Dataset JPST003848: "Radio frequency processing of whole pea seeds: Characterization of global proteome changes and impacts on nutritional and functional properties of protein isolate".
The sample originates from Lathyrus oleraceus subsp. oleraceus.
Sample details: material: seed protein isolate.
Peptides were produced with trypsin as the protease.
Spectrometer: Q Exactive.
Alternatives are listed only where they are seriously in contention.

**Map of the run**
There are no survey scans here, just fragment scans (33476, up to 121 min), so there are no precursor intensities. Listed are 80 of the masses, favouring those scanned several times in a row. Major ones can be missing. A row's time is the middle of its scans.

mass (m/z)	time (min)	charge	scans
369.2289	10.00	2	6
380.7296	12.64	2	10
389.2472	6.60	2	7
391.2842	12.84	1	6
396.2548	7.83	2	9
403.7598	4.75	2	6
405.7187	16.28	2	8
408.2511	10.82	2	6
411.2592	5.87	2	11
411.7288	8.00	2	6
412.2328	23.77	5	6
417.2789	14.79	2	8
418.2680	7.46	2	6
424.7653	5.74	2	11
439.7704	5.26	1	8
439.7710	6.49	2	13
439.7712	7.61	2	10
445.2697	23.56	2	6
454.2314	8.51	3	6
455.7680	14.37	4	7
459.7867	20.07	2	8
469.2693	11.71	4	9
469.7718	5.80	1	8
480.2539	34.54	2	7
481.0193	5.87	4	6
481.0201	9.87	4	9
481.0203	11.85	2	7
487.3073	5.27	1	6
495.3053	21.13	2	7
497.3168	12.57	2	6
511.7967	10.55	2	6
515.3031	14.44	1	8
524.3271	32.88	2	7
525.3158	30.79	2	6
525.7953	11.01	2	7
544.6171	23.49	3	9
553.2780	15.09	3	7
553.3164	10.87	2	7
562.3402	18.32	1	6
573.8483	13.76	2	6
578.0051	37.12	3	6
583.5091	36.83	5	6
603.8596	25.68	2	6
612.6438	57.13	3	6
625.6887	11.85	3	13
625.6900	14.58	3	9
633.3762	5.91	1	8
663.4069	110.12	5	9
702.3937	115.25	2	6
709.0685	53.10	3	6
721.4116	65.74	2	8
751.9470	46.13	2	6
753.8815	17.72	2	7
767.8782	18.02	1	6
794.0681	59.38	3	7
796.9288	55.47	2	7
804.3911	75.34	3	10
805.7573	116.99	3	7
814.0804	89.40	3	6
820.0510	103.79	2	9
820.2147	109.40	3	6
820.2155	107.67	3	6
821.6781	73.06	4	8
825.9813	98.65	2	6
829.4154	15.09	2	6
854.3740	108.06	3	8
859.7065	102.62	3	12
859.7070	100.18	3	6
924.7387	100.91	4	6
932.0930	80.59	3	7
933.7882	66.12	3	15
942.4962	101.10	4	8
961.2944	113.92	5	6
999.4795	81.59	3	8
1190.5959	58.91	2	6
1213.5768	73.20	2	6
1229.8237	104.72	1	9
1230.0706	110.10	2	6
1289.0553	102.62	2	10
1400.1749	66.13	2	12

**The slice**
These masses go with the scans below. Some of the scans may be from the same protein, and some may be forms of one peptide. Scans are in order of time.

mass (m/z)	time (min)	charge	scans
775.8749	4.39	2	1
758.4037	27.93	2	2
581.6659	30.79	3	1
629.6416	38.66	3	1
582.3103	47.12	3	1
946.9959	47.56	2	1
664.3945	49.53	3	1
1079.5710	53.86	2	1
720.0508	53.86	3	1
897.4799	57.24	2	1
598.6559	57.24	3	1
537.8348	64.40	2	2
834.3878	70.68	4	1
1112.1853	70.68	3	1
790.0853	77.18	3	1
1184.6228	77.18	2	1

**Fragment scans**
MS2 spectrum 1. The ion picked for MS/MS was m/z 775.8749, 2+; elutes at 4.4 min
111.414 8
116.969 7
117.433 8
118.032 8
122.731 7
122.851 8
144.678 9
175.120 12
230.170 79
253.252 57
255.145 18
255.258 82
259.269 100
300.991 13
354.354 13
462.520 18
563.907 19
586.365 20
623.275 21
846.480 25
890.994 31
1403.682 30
Peak annotations: none made
Peptide matches: no confident match

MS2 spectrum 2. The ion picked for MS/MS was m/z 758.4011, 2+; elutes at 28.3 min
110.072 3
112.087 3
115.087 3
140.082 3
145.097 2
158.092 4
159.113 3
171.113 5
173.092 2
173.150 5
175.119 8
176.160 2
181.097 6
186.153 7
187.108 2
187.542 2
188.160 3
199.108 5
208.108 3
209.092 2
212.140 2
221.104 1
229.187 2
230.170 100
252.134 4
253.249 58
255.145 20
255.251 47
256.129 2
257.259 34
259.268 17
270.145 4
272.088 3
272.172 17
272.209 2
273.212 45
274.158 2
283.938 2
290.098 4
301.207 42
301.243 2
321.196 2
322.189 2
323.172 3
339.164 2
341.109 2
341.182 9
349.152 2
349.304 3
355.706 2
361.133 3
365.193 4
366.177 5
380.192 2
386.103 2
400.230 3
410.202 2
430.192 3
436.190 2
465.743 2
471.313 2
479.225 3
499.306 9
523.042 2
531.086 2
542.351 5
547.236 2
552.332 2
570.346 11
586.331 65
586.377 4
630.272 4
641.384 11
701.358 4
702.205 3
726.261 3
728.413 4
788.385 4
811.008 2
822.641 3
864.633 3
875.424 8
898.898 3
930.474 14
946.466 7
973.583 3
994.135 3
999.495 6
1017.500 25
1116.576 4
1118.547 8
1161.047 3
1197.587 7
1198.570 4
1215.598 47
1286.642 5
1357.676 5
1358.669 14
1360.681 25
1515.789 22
Peak annotations: Imm-R-NH3 = 112.087 | int. TA-CO = 145.097 | y1-NH3 = 158.092 | int. SV-CO = 159.113 | int. PT-CO = 171.113 | int. TA = 173.092 | y1 = 175.119 | int. PT-H2O = 181.097 | int. SV = 187.108 | int. PT = 199.108 | cleaved tag = 230.170 | int. PTA-H2O = 252.134 | y2-NH3 = 255.145 | int. PTA = 270.145 | int. SSD-H2O = 272.088 | y2 = 272.172 | a1 = 273.212 | int. SSD = 290.098 | b1 = 301.207 | int. PTAA = 341.182 | int. ASSD = 361.133 | y3 = 400.230 | int. DSVQ = 430.192 | a3 = 471.313 | b3 = 499.306 | a4 = 542.351 | b4-H2O = 552.332 | b4 = 570.346 | y5 = 586.331 | b5 = 641.384 | y6 = 701.358 | b6 = 728.413 | y7 = 788.385 | y8 = 875.424 | b8 = 930.474 | y9 = 946.466 | b9-H2O = 999.495 | b9 = 1017.500 | b10 = 1116.576 | y11 = 1118.547 | y12-H2O = 1197.587 | y12-NH3 = 1198.570 | y12 = 1215.598 | parent = 1515.789
Peptide matches:
  [+229.1629]-APTAASSDSVQPR: near certain
From: Aspartate transaminase aat1 (KIW84_020062, A0A9D4Y404)

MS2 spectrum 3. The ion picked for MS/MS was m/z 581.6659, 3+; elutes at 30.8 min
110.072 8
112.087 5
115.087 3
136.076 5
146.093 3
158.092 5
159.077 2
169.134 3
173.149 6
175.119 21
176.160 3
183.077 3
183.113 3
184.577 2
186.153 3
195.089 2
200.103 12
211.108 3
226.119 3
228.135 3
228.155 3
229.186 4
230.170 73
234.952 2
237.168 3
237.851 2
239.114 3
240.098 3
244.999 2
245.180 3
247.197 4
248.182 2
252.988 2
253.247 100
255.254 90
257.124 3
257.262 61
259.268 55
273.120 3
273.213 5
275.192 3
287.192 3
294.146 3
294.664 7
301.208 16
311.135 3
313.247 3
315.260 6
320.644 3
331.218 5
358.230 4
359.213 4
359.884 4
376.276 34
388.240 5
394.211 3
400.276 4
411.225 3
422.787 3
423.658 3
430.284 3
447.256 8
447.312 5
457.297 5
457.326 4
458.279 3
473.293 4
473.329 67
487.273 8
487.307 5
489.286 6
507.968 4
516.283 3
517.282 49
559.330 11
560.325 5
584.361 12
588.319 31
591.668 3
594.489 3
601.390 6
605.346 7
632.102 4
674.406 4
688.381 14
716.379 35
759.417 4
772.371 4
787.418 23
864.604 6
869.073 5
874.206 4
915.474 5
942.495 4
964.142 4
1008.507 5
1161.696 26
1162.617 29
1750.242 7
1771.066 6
Peak annotations: cleaved tag = 230.170 | y2++ = 237.168 | a1 = 273.213 | b1 = 301.208 | y1 = 376.276 | b2 = 388.240 | y2 = 473.329 | a3 = 489.286 | b3 = 517.282 | a4 = 560.325 | y3-NH3 = 584.361 | b4 = 588.319 | y3 = 601.390 | y9-NH3++ = 605.346 | a5 = 688.381 | b5 = 716.379 | a6 = 759.417 | b6 = 787.418 | b7 = 915.474
Peptide matches:
  [+229.1629]-ASEAQAQQVQPK[+229.1629]: near certain
From: Succinate dehydrogenase [ubiquinone] iron-sulfur subunit, mitochondrial (KIW84_035142, A0A9D4Y0G3)

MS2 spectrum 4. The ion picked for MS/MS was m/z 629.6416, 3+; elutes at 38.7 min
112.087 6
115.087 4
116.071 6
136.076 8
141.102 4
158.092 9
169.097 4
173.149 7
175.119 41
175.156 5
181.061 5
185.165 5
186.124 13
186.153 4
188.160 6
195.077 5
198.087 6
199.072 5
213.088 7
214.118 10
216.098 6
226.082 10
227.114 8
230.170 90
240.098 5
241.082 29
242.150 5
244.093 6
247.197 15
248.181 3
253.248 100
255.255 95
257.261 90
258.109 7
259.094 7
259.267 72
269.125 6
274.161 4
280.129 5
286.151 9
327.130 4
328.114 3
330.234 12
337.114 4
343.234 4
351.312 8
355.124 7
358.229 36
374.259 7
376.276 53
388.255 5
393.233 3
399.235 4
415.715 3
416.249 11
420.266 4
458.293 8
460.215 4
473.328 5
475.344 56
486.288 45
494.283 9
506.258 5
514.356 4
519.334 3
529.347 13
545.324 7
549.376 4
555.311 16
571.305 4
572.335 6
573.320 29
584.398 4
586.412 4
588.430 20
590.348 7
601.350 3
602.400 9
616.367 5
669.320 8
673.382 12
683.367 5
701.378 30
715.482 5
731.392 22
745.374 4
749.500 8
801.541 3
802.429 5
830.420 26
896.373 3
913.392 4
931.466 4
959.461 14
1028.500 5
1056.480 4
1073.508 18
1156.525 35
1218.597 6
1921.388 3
Peak annotations: Imm-R-NH3 = 112.087 | Imm-Y = 136.076 | y1-NH3 = 158.092 | y1 = 175.119 | cleaved tag = 230.170 | y2-H2O = 286.151 | a1 = 388.255 | b1 = 416.249 | y4 = 506.258 | b3 = 616.367 | y5 = 669.320 | b4 = 731.392 | y7-NH3 = 896.373 | y7 = 913.392 | y9 = 1156.525 | b8 = 1218.597
Peptide matches:
  [+229.1629]-WISDSRDEYTTER: very likely
From: Succinate dehydrogenase [ubiquinone] iron-sulfur subunit, mitochondrial (KIW84_035142, A0A9D4Y0G3)

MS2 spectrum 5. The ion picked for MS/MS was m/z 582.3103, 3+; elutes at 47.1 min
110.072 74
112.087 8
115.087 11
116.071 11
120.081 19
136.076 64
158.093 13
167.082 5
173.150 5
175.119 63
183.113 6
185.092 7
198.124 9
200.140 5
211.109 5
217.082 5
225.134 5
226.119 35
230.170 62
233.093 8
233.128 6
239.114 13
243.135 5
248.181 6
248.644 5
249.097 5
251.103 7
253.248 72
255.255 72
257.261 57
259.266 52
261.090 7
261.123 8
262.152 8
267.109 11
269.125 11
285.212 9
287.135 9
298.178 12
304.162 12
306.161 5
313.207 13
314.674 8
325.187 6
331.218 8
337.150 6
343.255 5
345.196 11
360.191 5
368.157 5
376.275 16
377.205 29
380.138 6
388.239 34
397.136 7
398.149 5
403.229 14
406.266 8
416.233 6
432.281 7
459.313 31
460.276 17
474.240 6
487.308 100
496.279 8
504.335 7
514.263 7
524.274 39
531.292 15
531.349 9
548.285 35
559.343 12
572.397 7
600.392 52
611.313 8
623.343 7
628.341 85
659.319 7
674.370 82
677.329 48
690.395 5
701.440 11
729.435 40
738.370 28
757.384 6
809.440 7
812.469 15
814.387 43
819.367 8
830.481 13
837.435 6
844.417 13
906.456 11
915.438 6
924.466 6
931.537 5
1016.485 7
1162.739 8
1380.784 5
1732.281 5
Peak annotations: Imm-H = 110.072 | Imm-R-NH3 = 112.087 | y1-NH3 = 158.093 | y1 = 175.119 | cleaved tag = 230.170 | y2-NH3 = 287.135 | y2 = 304.162 | b1 = 331.218 | int. THE = 368.157 | int. HEM-H2O = 380.138 | b2 = 388.239 | int. HEM = 398.149 | a3 = 459.313 | b3 = 487.308 | y4 = 548.285 | a4 = 572.397 | b4 = 600.392 | y5-H2O = 659.319 | y5 = 677.329 | a5 = 701.440 | b5 = 729.435 | b6-H2O = 812.469 | y6 = 814.387 | b6 = 830.481 | y7 = 915.438 | b7 = 931.537 | y8 = 1016.485
Peptide matches:
  [+229.1629]-TGVLETTHEMLER: near certain
From: ATP phosphoribosyltransferase (KIW84_015875, A0A9D5H1A3)

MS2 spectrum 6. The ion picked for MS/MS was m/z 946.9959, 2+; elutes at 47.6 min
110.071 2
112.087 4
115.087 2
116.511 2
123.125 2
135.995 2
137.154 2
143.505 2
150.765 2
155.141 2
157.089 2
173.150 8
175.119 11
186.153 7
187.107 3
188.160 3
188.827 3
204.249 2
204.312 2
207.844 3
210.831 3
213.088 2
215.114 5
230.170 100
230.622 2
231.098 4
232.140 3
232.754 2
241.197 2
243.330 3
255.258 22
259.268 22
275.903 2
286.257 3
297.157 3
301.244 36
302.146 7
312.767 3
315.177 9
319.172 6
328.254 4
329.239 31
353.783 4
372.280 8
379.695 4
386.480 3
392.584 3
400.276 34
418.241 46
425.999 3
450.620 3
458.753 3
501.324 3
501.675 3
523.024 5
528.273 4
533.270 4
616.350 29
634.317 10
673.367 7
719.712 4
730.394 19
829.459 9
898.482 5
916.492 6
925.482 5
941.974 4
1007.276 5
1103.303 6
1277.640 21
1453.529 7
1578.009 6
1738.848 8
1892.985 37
Peak annotations: Imm-R-NH3 = 112.087 | y1 = 175.119 | int. VS = 187.107 | int. TE-H2O = 213.088 | y2-NH3 = 215.114 | cleaved tag = 230.170 | int. TE = 231.098 | y2 = 232.140 | a1 = 301.244 | y3-NH3 = 302.146 | y3 = 319.172 | b1 = 329.239 | a2 = 372.280 | b2 = 400.276 | y4 = 418.241 | b3 = 501.324 | y5 = 533.270 | b4 = 616.350 | y6 = 634.317 | b5 = 673.367 | b6 = 730.394 | b7 = 829.459 | b8-H2O = 898.482 | b8 = 916.492 | y13 = 1277.640 | parent = 1892.985
Peptide matches:
  [+229.1629]-VATDGGVSITETDVSGR: near certain
From: SMP domain-containing protein (KIW84_063984, A0A9D5A5J4)

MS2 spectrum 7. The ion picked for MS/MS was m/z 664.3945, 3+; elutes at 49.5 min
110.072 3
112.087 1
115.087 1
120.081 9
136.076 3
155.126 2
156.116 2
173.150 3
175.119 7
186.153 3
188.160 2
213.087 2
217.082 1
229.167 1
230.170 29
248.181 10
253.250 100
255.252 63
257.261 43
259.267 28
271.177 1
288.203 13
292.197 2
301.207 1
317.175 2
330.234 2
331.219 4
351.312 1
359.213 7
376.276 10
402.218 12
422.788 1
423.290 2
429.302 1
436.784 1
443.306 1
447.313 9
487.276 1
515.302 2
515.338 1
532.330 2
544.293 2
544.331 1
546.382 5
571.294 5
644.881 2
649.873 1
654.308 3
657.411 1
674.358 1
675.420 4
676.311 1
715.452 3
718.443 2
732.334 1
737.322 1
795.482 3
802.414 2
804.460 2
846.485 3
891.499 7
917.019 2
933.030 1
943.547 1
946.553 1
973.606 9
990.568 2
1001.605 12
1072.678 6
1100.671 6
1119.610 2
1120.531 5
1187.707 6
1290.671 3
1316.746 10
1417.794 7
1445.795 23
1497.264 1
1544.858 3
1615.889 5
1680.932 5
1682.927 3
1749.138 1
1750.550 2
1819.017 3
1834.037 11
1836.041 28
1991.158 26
Peak annotations: cleaved tag = 230.170 | y1 = 376.276 | b2 = 402.218 | y2-H2O = 429.302 | b4++ = 436.784 | y2 = 447.313 | y7-NH3++ = 487.276 | b3 = 515.302 | y3 = 546.382 | b8-H2O++ = 649.873 | y4-H2O = 657.411 | y4 = 675.420 | y10++ = 795.482 | y5 = 804.460 | y6 = 891.499 | a5 = 973.606 | y7 = 990.568 | b5 = 1001.605 | a6 = 1072.678 | b6 = 1100.671 | y8 = 1119.610 | b7 = 1187.707 | b8 = 1316.746 | a9 = 1417.794 | b9 = 1445.795 | b10 = 1544.858 | b11 = 1615.889 | parent = 1991.158
Peptide matches:
  [+229.1629]-GDLK[+229.1629]EVSEEVAK[+229.1629]: near certain
From: 60S acidic ribosomal protein P0 (KIW84_021144, A0A9D4Y705)

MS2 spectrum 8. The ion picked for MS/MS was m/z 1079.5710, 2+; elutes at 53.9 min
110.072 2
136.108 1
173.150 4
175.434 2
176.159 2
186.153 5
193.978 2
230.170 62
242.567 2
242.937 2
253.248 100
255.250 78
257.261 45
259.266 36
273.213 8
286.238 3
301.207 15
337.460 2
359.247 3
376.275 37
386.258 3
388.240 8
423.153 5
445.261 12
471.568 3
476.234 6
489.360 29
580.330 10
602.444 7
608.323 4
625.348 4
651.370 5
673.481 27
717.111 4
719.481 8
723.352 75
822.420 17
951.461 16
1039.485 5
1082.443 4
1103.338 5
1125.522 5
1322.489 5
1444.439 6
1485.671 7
Peak annotations: cleaved tag = 230.170 | a1 = 273.213 | b1 = 301.207 | y1-NH3 = 359.247 | y1 = 376.275 | b2 = 388.240 | int. SGYD = 423.153 | b3 = 445.261 | y2 = 489.360 | a4 = 580.330 | y3 = 602.444 | b4 = 608.323 | y4 = 673.481 | b5 = 723.352 | b6 = 822.420 | b7 = 951.461 | b9 = 1125.522
Peptide matches:
  [+229.1629]-ASGYDVESSASSDAILK[+229.1629]: near certain
From: Sulfurtransferase (KIW84_010268, A0A9D4YKE6)

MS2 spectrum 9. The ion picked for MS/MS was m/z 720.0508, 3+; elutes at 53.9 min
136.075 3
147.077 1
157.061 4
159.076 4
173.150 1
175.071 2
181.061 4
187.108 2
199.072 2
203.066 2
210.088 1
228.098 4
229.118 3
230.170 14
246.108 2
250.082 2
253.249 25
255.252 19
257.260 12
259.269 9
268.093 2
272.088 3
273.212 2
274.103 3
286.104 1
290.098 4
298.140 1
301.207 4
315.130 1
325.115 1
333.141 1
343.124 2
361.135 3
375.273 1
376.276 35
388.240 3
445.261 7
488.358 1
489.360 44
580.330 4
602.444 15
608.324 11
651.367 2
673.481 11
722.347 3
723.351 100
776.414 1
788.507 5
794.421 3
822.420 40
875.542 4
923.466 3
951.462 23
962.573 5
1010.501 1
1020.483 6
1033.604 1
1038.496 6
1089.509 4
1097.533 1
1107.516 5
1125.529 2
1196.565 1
Same neutral mass as scan 8, at another charge and at about the same time. Shared peaks include that scan's b5, b6, b7, b9, y1, y2, y3 and y4.
Peak annotations: Imm-Y = 136.075 | int. SS-CO = 147.077 | int. SS-H2O = 157.061 | int. SA = 159.076 | int. SS = 175.071 | int. SD = 203.066 | int. SSA-H2O = 228.098 | int. VE = 229.118 | cleaved tag = 230.170 | int. SSA = 246.108 | int. SSD-H2O = 272.088 | a1 = 273.212 | int. SDA = 274.103 | int. SSD = 290.098 | b1 = 301.207 | int. SSAS = 333.141 | int. ASSD = 361.135 | y1 = 376.276 | b2 = 388.240 | b3 = 445.261 | y2 = 489.360 | a4 = 580.330 | y3 = 602.444 | b4 = 608.324 | y4 = 673.481 | b5 = 723.351 | y5 = 788.507 | a6 = 794.421 | b6 = 822.420 | y6 = 875.542 | a7 = 923.466 | b7 = 951.462 | y7 = 962.573 | a8 = 1010.501 | b8-H2O = 1020.483 | y8 = 1033.604 | b8 = 1038.496 | a9 = 1097.533 | b9-H2O = 1107.516 | b9 = 1125.529 | b10 = 1196.565
Peptide matches:
  [+229.1629]-ASGYDVESSASSDAILK[+229.1629]: near certain
From: Sulfurtransferase (KIW84_010268, A0A9D4YKE6)

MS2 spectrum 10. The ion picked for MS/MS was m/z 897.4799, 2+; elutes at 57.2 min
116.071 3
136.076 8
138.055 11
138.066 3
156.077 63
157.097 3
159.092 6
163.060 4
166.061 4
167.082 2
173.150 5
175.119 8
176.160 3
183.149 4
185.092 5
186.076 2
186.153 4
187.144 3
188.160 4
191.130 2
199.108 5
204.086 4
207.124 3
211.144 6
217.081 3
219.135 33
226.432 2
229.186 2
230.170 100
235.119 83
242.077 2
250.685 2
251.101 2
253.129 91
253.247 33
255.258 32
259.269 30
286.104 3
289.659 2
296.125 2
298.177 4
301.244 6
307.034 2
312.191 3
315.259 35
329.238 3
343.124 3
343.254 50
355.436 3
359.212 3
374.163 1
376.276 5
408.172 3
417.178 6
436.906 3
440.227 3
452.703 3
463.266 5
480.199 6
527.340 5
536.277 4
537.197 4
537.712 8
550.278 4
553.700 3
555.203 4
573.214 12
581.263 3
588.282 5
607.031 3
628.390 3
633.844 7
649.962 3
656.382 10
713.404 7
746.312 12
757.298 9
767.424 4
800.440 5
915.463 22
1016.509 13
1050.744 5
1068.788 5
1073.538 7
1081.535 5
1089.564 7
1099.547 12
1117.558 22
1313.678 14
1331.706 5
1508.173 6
Peak annotations: y1-H2O = 138.066 | y1 = 156.077 | cleaved tag = 230.170 | y2-H2O = 235.119 | y2 = 253.129 | int. ITP = 312.191 | a1 = 315.259 | b1 = 343.254 | y4 = 463.266 | b3 = 527.340 | int. PSEGSD = 573.214 | a4 = 628.390 | b4 = 656.382 | b5 = 713.404 | b6 = 800.440 | b7 = 915.463 | b8 = 1016.509 | a9 = 1089.564 | b9-H2O = 1099.547 | b9 = 1117.558 | b11-H2O = 1313.678
Peptide matches:
  [+229.1629]-IPSEGSDTTITPLPH: near certain
From: Succinate dehydrogenase [ubiquinone] iron-sulfur subunit, mitochondrial (KIW84_035142, A0A9D4Y0G3)

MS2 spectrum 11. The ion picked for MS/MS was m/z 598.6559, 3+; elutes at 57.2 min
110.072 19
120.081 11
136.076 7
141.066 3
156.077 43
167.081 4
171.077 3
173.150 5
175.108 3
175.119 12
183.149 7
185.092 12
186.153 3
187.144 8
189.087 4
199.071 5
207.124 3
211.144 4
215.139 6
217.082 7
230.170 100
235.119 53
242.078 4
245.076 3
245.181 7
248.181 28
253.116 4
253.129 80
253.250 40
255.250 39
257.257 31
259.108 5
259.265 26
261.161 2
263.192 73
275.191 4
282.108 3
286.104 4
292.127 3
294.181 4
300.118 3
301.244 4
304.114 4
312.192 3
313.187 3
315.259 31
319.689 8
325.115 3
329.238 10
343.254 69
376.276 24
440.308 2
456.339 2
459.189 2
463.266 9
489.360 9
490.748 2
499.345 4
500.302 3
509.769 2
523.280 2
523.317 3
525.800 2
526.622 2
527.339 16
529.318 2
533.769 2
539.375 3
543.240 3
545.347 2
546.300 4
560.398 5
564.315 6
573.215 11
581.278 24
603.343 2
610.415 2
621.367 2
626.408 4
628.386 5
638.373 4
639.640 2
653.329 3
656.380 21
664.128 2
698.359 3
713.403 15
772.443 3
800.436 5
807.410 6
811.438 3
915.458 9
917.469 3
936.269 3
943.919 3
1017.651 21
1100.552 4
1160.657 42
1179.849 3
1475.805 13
Same neutral mass as scan 10, in a different charge state and at about the same time. Shared peaks include scan 10's b3, b4, b5, b6, b7, y1, y2 and y4.
Peak annotations: Imm-H = 110.072 | y1 = 156.077 | cleaved tag = 230.170 | y2-H2O = 235.119 | y2 = 253.129 | int. SDT-H2O = 286.104 | int. ITP-H2O = 294.181 | int. SDT = 304.114 | int. ITP = 312.192 | a1 = 315.259 | b1 = 343.254 | b2 = 440.308 | y4 = 463.266 | a3 = 499.345 | b3 = 527.339 | y5-H2O = 546.300 | y5 = 564.315 | int. PSEGSD = 573.215 | a4 = 628.386 | b4-H2O = 638.373 | b4 = 656.380 | b5 = 713.403 | a6 = 772.443 | b6 = 800.436 | b7 = 915.458
Peptide matches:
  [+229.1629]-IPSEGSDTTITPLPH: near certain
From: Succinate dehydrogenase [ubiquinone] iron-sulfur subunit, mitochondrial (KIW84_035142, A0A9D4Y0G3)

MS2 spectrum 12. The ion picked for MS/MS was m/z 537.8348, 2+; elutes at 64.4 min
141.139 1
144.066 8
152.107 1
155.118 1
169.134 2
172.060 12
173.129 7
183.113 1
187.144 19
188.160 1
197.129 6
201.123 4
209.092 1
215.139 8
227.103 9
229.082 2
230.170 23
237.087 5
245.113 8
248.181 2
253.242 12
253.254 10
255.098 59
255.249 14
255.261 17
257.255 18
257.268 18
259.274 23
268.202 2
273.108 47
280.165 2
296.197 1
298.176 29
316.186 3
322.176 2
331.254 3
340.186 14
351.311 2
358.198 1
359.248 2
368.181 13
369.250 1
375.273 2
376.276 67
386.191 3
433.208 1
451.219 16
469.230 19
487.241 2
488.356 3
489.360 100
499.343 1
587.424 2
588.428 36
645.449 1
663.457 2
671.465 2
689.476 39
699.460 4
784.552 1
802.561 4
Peak annotations: none made
Peptide matches: not identified

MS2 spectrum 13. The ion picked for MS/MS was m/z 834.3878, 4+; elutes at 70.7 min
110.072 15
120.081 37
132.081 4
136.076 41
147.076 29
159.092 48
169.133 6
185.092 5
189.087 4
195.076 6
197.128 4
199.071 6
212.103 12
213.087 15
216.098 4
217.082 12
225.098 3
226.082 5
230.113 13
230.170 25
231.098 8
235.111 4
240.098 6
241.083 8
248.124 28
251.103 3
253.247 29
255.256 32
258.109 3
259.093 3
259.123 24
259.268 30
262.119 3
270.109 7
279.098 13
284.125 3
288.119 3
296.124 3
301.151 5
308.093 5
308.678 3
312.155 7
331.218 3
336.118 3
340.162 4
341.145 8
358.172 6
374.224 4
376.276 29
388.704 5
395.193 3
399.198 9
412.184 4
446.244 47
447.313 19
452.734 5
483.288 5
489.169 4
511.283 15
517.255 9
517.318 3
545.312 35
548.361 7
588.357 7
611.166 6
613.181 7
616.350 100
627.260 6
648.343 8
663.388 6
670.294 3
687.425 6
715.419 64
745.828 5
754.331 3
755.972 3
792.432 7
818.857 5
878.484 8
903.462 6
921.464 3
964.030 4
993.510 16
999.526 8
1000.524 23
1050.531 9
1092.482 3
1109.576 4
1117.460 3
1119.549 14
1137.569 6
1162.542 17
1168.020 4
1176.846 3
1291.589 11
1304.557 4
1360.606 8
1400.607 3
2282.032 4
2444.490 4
Peak annotations: Imm-H = 110.072 | Imm-Y = 136.076 | y1 = 147.076 | Imm-W = 159.092 | int. PV-CO = 169.133 | int. PD-CO = 185.092 | int. DT-CO = 189.087 | int. PV = 197.128 | int. DT-H2O = 199.071 | int. PD = 213.087 | int. DT = 217.082 | int. SH = 225.098 | y2-H2O = 230.113 | cleaved tag = 230.170 | y2-NH3 = 231.098 | y2 = 248.124 | int. YD-CO = 251.103 | int. DTA-H2O = 270.109 | int. YD = 279.098 | int. DTA = 288.119 | int. AQT = 301.151 | int. PVD = 312.155 | b1 = 331.218 | int. YDG = 336.118 | y3-H2O = 358.172 | b2 = 446.244 | a3 = 517.318 | b3 = 545.312 | a4 = 588.357 | b4 = 616.350 | a5 = 687.425 | b5 = 715.419 | b6 = 878.484 | b7 = 993.510 | b8 = 1050.531 | b9-H2O = 1119.549 | b9 = 1137.569
Peptide matches:
  [+229.1629]-TDVAVYDGSWTEWGSHPDTPVDTAAAQTQ: very likely
From: Sulfurtransferase (KIW84_010268, A0A9D4YKE6)

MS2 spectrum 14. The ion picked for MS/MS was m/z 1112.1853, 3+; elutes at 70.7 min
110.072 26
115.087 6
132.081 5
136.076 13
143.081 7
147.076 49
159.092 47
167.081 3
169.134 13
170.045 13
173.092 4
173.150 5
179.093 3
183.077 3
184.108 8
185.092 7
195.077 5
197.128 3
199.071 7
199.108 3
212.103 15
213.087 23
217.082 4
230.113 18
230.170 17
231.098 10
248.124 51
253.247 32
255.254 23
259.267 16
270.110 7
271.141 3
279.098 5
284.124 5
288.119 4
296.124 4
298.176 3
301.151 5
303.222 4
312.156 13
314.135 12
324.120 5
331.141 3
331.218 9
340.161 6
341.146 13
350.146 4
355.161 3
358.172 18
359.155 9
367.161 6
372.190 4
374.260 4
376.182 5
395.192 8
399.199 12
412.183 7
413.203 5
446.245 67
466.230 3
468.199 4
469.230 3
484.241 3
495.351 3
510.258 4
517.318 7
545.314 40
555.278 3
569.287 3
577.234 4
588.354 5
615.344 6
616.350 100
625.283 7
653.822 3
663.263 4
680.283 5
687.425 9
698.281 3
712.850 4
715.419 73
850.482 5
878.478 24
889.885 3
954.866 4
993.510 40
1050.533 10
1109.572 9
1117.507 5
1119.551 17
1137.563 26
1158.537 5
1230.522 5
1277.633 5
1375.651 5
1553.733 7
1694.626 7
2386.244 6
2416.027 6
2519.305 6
Same neutral mass as scan 13, at another charge and at about the same time. Recurring here: that scan's b4, b5, b6, b7, b8, b9, y1 and y2.
Peak annotations: Imm-H = 110.072 | int. AA-CO = 115.087 | Imm-Y = 136.076 | int. AA = 143.081 | y1 = 147.076 | Imm-W = 159.092 | int. PV-CO = 169.134 | int. TA = 173.092 | int. PD-CO = 185.092 | int. PV = 197.128 | int. DT-H2O = 199.071 | int. TP = 199.108 | int. PD = 213.087 | int. DT = 217.082 | y2-H2O = 230.113 | cleaved tag = 230.170 | y2-NH3 = 231.098 | y2 = 248.124 | int. DTA-H2O = 270.110 | int. AAQ = 271.141 | int. YD = 279.098 | int. DTA = 288.119 | int. PDT-H2O = 296.124 | int. TPV = 298.176 | int. AQT = 301.151 | a1 = 303.222 | int. PVD = 312.156 | int. PDT = 314.135 | int. GSW = 331.141 | b1 = 331.218 | int. HPD = 350.146 | y3-H2O = 358.172 | y3-NH3 = 359.155 | int. AAQT = 372.190 | y3 = 376.182 | int. DTPV = 413.203 | b2 = 446.245 | int. WGSH = 468.199 | int. PVDTA = 484.241 | int. PDTPV = 510.258 | a3 = 517.318 | b3 = 545.314 | int. PVDTAA = 555.278 | a4 = 588.354 | b4 = 616.350 | int. PDTPVD = 625.283 | a5 = 687.425 | b5 = 715.419 | a6 = 850.482 | b6 = 878.478 | b7 = 993.510 | b8 = 1050.533 | a9 = 1109.572 | b9-H2O = 1119.551 | b9 = 1137.563 | b12 = 1553.733
Peptide matches:
  [+229.1629]-TDVAVYDGSWTEWGSHPDTPVDTAAAQTQ: very likely
From: Sulfurtransferase (KIW84_010268, A0A9D4YKE6)

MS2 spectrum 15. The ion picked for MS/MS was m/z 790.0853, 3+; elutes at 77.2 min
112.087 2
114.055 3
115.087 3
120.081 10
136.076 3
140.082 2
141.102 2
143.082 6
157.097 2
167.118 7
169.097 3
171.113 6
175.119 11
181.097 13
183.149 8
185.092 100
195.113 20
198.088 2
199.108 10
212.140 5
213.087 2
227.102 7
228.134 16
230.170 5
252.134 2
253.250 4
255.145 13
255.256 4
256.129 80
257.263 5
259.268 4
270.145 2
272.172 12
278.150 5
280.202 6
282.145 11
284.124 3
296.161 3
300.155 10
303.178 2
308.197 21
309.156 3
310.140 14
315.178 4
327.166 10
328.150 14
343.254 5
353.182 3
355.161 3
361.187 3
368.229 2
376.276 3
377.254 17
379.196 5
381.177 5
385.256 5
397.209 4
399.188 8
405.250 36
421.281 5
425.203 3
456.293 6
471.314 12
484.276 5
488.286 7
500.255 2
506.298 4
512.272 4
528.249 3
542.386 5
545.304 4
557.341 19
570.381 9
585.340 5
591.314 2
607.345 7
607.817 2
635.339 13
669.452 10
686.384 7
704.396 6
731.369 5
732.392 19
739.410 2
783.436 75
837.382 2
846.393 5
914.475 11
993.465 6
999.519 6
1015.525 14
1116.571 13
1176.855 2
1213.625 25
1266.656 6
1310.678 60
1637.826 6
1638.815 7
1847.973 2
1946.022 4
Peak annotations: Imm-R-NH3 = 112.087 | b1 = 114.055 | int. AA-CO = 115.087 | int. AP-CO = 141.102 | int. AA = 143.082 | a2 = 157.097 | int. PP-CO = 167.118 | int. AP = 169.097 | int. PT-CO = 171.113 | y1 = 175.119 | int. PT-H2O = 181.097 | b2 = 185.092 | int. PP = 195.113 | int. PT = 199.108 | int. EP = 227.102 | a3 = 228.134 | y2-NH3 = 255.145 | b3 = 256.129 | y2 = 272.172 | int. PPT-H2O = 278.150 | int. PTT-H2O = 282.145 | int. PPT = 296.161 | int. PTT = 300.155 | int. PPL = 308.197 | b4-H2O = 309.156 | int. PTE-H2O = 310.140 | b4 = 327.166 | int. PTE = 328.150 | y3-NH3 = 368.229 | y3 = 385.256 | int. PPTT = 397.209 | int. PETA = 399.188 | int. PPPL = 405.250 | int. PTEP = 425.203 | y4 = 456.293 | int. PPLPT = 506.298 | int. PETAL = 512.272 | int. PPTTM = 528.249 | y5 = 557.341 | int. PPLPTE = 635.339 | y6 = 686.384 | y7 = 783.436 | y8 = 914.475 | y9 = 1015.525 | y10 = 1116.571 | y11 = 1213.625 | y12 = 1310.678 | y15 = 1637.826 | y15 13C = 1638.815 | y17 = 1847.973
Peptide matches:
  [+42.0106]-AAAAPPPLPTEPPTTMPETALPR: very likely
From: N-acetyltransferase domain-containing protein (KIW84_062917, A0A9D4W7K5)

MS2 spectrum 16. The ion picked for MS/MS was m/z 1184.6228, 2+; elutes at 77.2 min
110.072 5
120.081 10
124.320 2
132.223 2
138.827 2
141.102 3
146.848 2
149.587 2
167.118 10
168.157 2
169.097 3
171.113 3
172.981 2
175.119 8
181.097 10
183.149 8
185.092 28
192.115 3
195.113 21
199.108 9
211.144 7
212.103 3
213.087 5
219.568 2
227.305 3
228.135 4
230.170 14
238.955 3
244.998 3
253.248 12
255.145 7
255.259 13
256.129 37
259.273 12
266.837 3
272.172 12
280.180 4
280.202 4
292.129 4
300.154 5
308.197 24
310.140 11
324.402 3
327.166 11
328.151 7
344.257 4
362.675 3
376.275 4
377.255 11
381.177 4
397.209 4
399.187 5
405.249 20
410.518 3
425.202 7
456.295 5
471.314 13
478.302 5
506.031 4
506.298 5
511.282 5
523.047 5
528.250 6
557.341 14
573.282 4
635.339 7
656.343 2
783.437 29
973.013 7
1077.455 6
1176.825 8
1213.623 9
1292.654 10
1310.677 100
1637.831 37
Same neutral mass as scan 15, at another charge and at about the same time. Shared peaks include that scan's y1, y2, y4, y5, y7, y11, y12 and y15.
Peak annotations: int. AP-CO = 141.102 | int. PP-CO = 167.118 | int. AP = 169.097 | int. PT-CO = 171.113 | y1 = 175.119 | int. PT-H2O = 181.097 | int. PL-CO = 183.149 | b2 = 185.092 | int. PP = 195.113 | int. PT = 199.108 | int. PL = 211.144 | a3 = 228.135 | y2-NH3 = 255.145 | b3 = 256.129 | y2 = 272.172 | int. PTT = 300.154 | int. PPL = 308.197 | int. PTE-H2O = 310.140 | b4 = 327.166 | int. PTE = 328.151 | int. PPTT = 397.209 | int. PETA = 399.187 | int. PPPL = 405.249 | int. PTEP = 425.202 | y4 = 456.295 | int. PPLPT = 506.298 | int. PPTTM = 528.250 | y5 = 557.341 | int. PPLPTE = 635.339 | y7 = 783.437 | y18++ = 973.013 | y11 = 1213.623 | y12 = 1310.677 | y15 = 1637.831
Peptide matches:
  [+42.0106]-AAAAPPPLPTEPPTTMPETALPR: very likely
From: N-acetyltransferase domain-containing protein (KIW84_062917, A0A9D4W7K5)

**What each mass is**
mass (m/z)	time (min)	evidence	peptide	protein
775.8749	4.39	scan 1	not assigned	-
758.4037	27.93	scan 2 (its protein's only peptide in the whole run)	[+229.1629]-APTAASSDSVQPR	Aspartate transaminase aat1 (A0A9D4Y404) (rests on one peptide)
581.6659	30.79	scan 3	[+229.1629]-ASEAQAQQVQPK[+229.1629]	Succinate dehydrogenase [ubiquinone] iron-sulfur subunit, mitochondrial (A0A9D4Y0G3)
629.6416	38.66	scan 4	[+229.1629]-WISDSRDEYTTER	Succinate dehydrogenase [ubiquinone] iron-sulfur subunit, mitochondrial (A0A9D4Y0G3)
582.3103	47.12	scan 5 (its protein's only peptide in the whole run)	[+229.1629]-TGVLETTHEMLER	ATP phosphoribosyltransferase (A0A9D5H1A3) (rests on one peptide)
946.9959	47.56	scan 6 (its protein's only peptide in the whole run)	[+229.1629]-VATDGGVSITETDVSGR	SMP domain-containing protein (A0A9D5A5J4) (rests on one peptide)
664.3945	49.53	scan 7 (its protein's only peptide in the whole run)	[+229.1629]-GDLK[+229.1629]EVSEEVAK[+229.1629]	60S acidic ribosomal protein P0 (A0A9D4Y705) (rests on one peptide)
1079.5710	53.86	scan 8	[+229.1629]-ASGYDVESSASSDAILK[+229.1629]	Sulfurtransferase (A0A9D4YKE6)
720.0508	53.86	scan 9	[+229.1629]-ASGYDVESSASSDAILK[+229.1629]	Sulfurtransferase (A0A9D4YKE6)
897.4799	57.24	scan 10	[+229.1629]-IPSEGSDTTITPLPH	Succinate dehydrogenase [ubiquinone] iron-sulfur subunit, mitochondrial (A0A9D4Y0G3)
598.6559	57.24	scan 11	[+229.1629]-IPSEGSDTTITPLPH	Succinate dehydrogenase [ubiquinone] iron-sulfur subunit, mitochondrial (A0A9D4Y0G3)
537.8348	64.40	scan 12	not assigned	-
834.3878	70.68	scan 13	[+229.1629]-TDVAVYDGSWTEWGSHPDTPVDTAAAQTQ	Sulfurtransferase (A0A9D4YKE6)
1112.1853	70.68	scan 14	[+229.1629]-TDVAVYDGSWTEWGSHPDTPVDTAAAQTQ	Sulfurtransferase (A0A9D4YKE6)
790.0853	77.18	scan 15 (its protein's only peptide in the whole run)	[+42.0106]-AAAAPPPLPTEPPTTMPETALPR	N-acetyltransferase domain-containing protein (A0A9D4W7K5) (rests on one peptide)
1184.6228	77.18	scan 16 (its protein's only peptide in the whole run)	[+42.0106]-AAAAPPPLPTEPPTTMPETALPR	N-acetyltransferase domain-containing protein (A0A9D4W7K5) (rests on one peptide)

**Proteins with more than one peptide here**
- Scans 3, 4, 10 and 11: 3 peptides of Succinate dehydrogenase [ubiquinone] iron-sulfur subunit, mitochondrial (KIW84_035142, A0A9D4Y0G3). These scans cover residues 29-40, 124-138 and 224-236 of its 279 residues.
- Scans 8, 9, 13 and 14: 2 peptides of Sulfurtransferase (KIW84_010268, A0A9D4YKE6). These scans cover residues 198-214 and 349-377 of its 377 residues.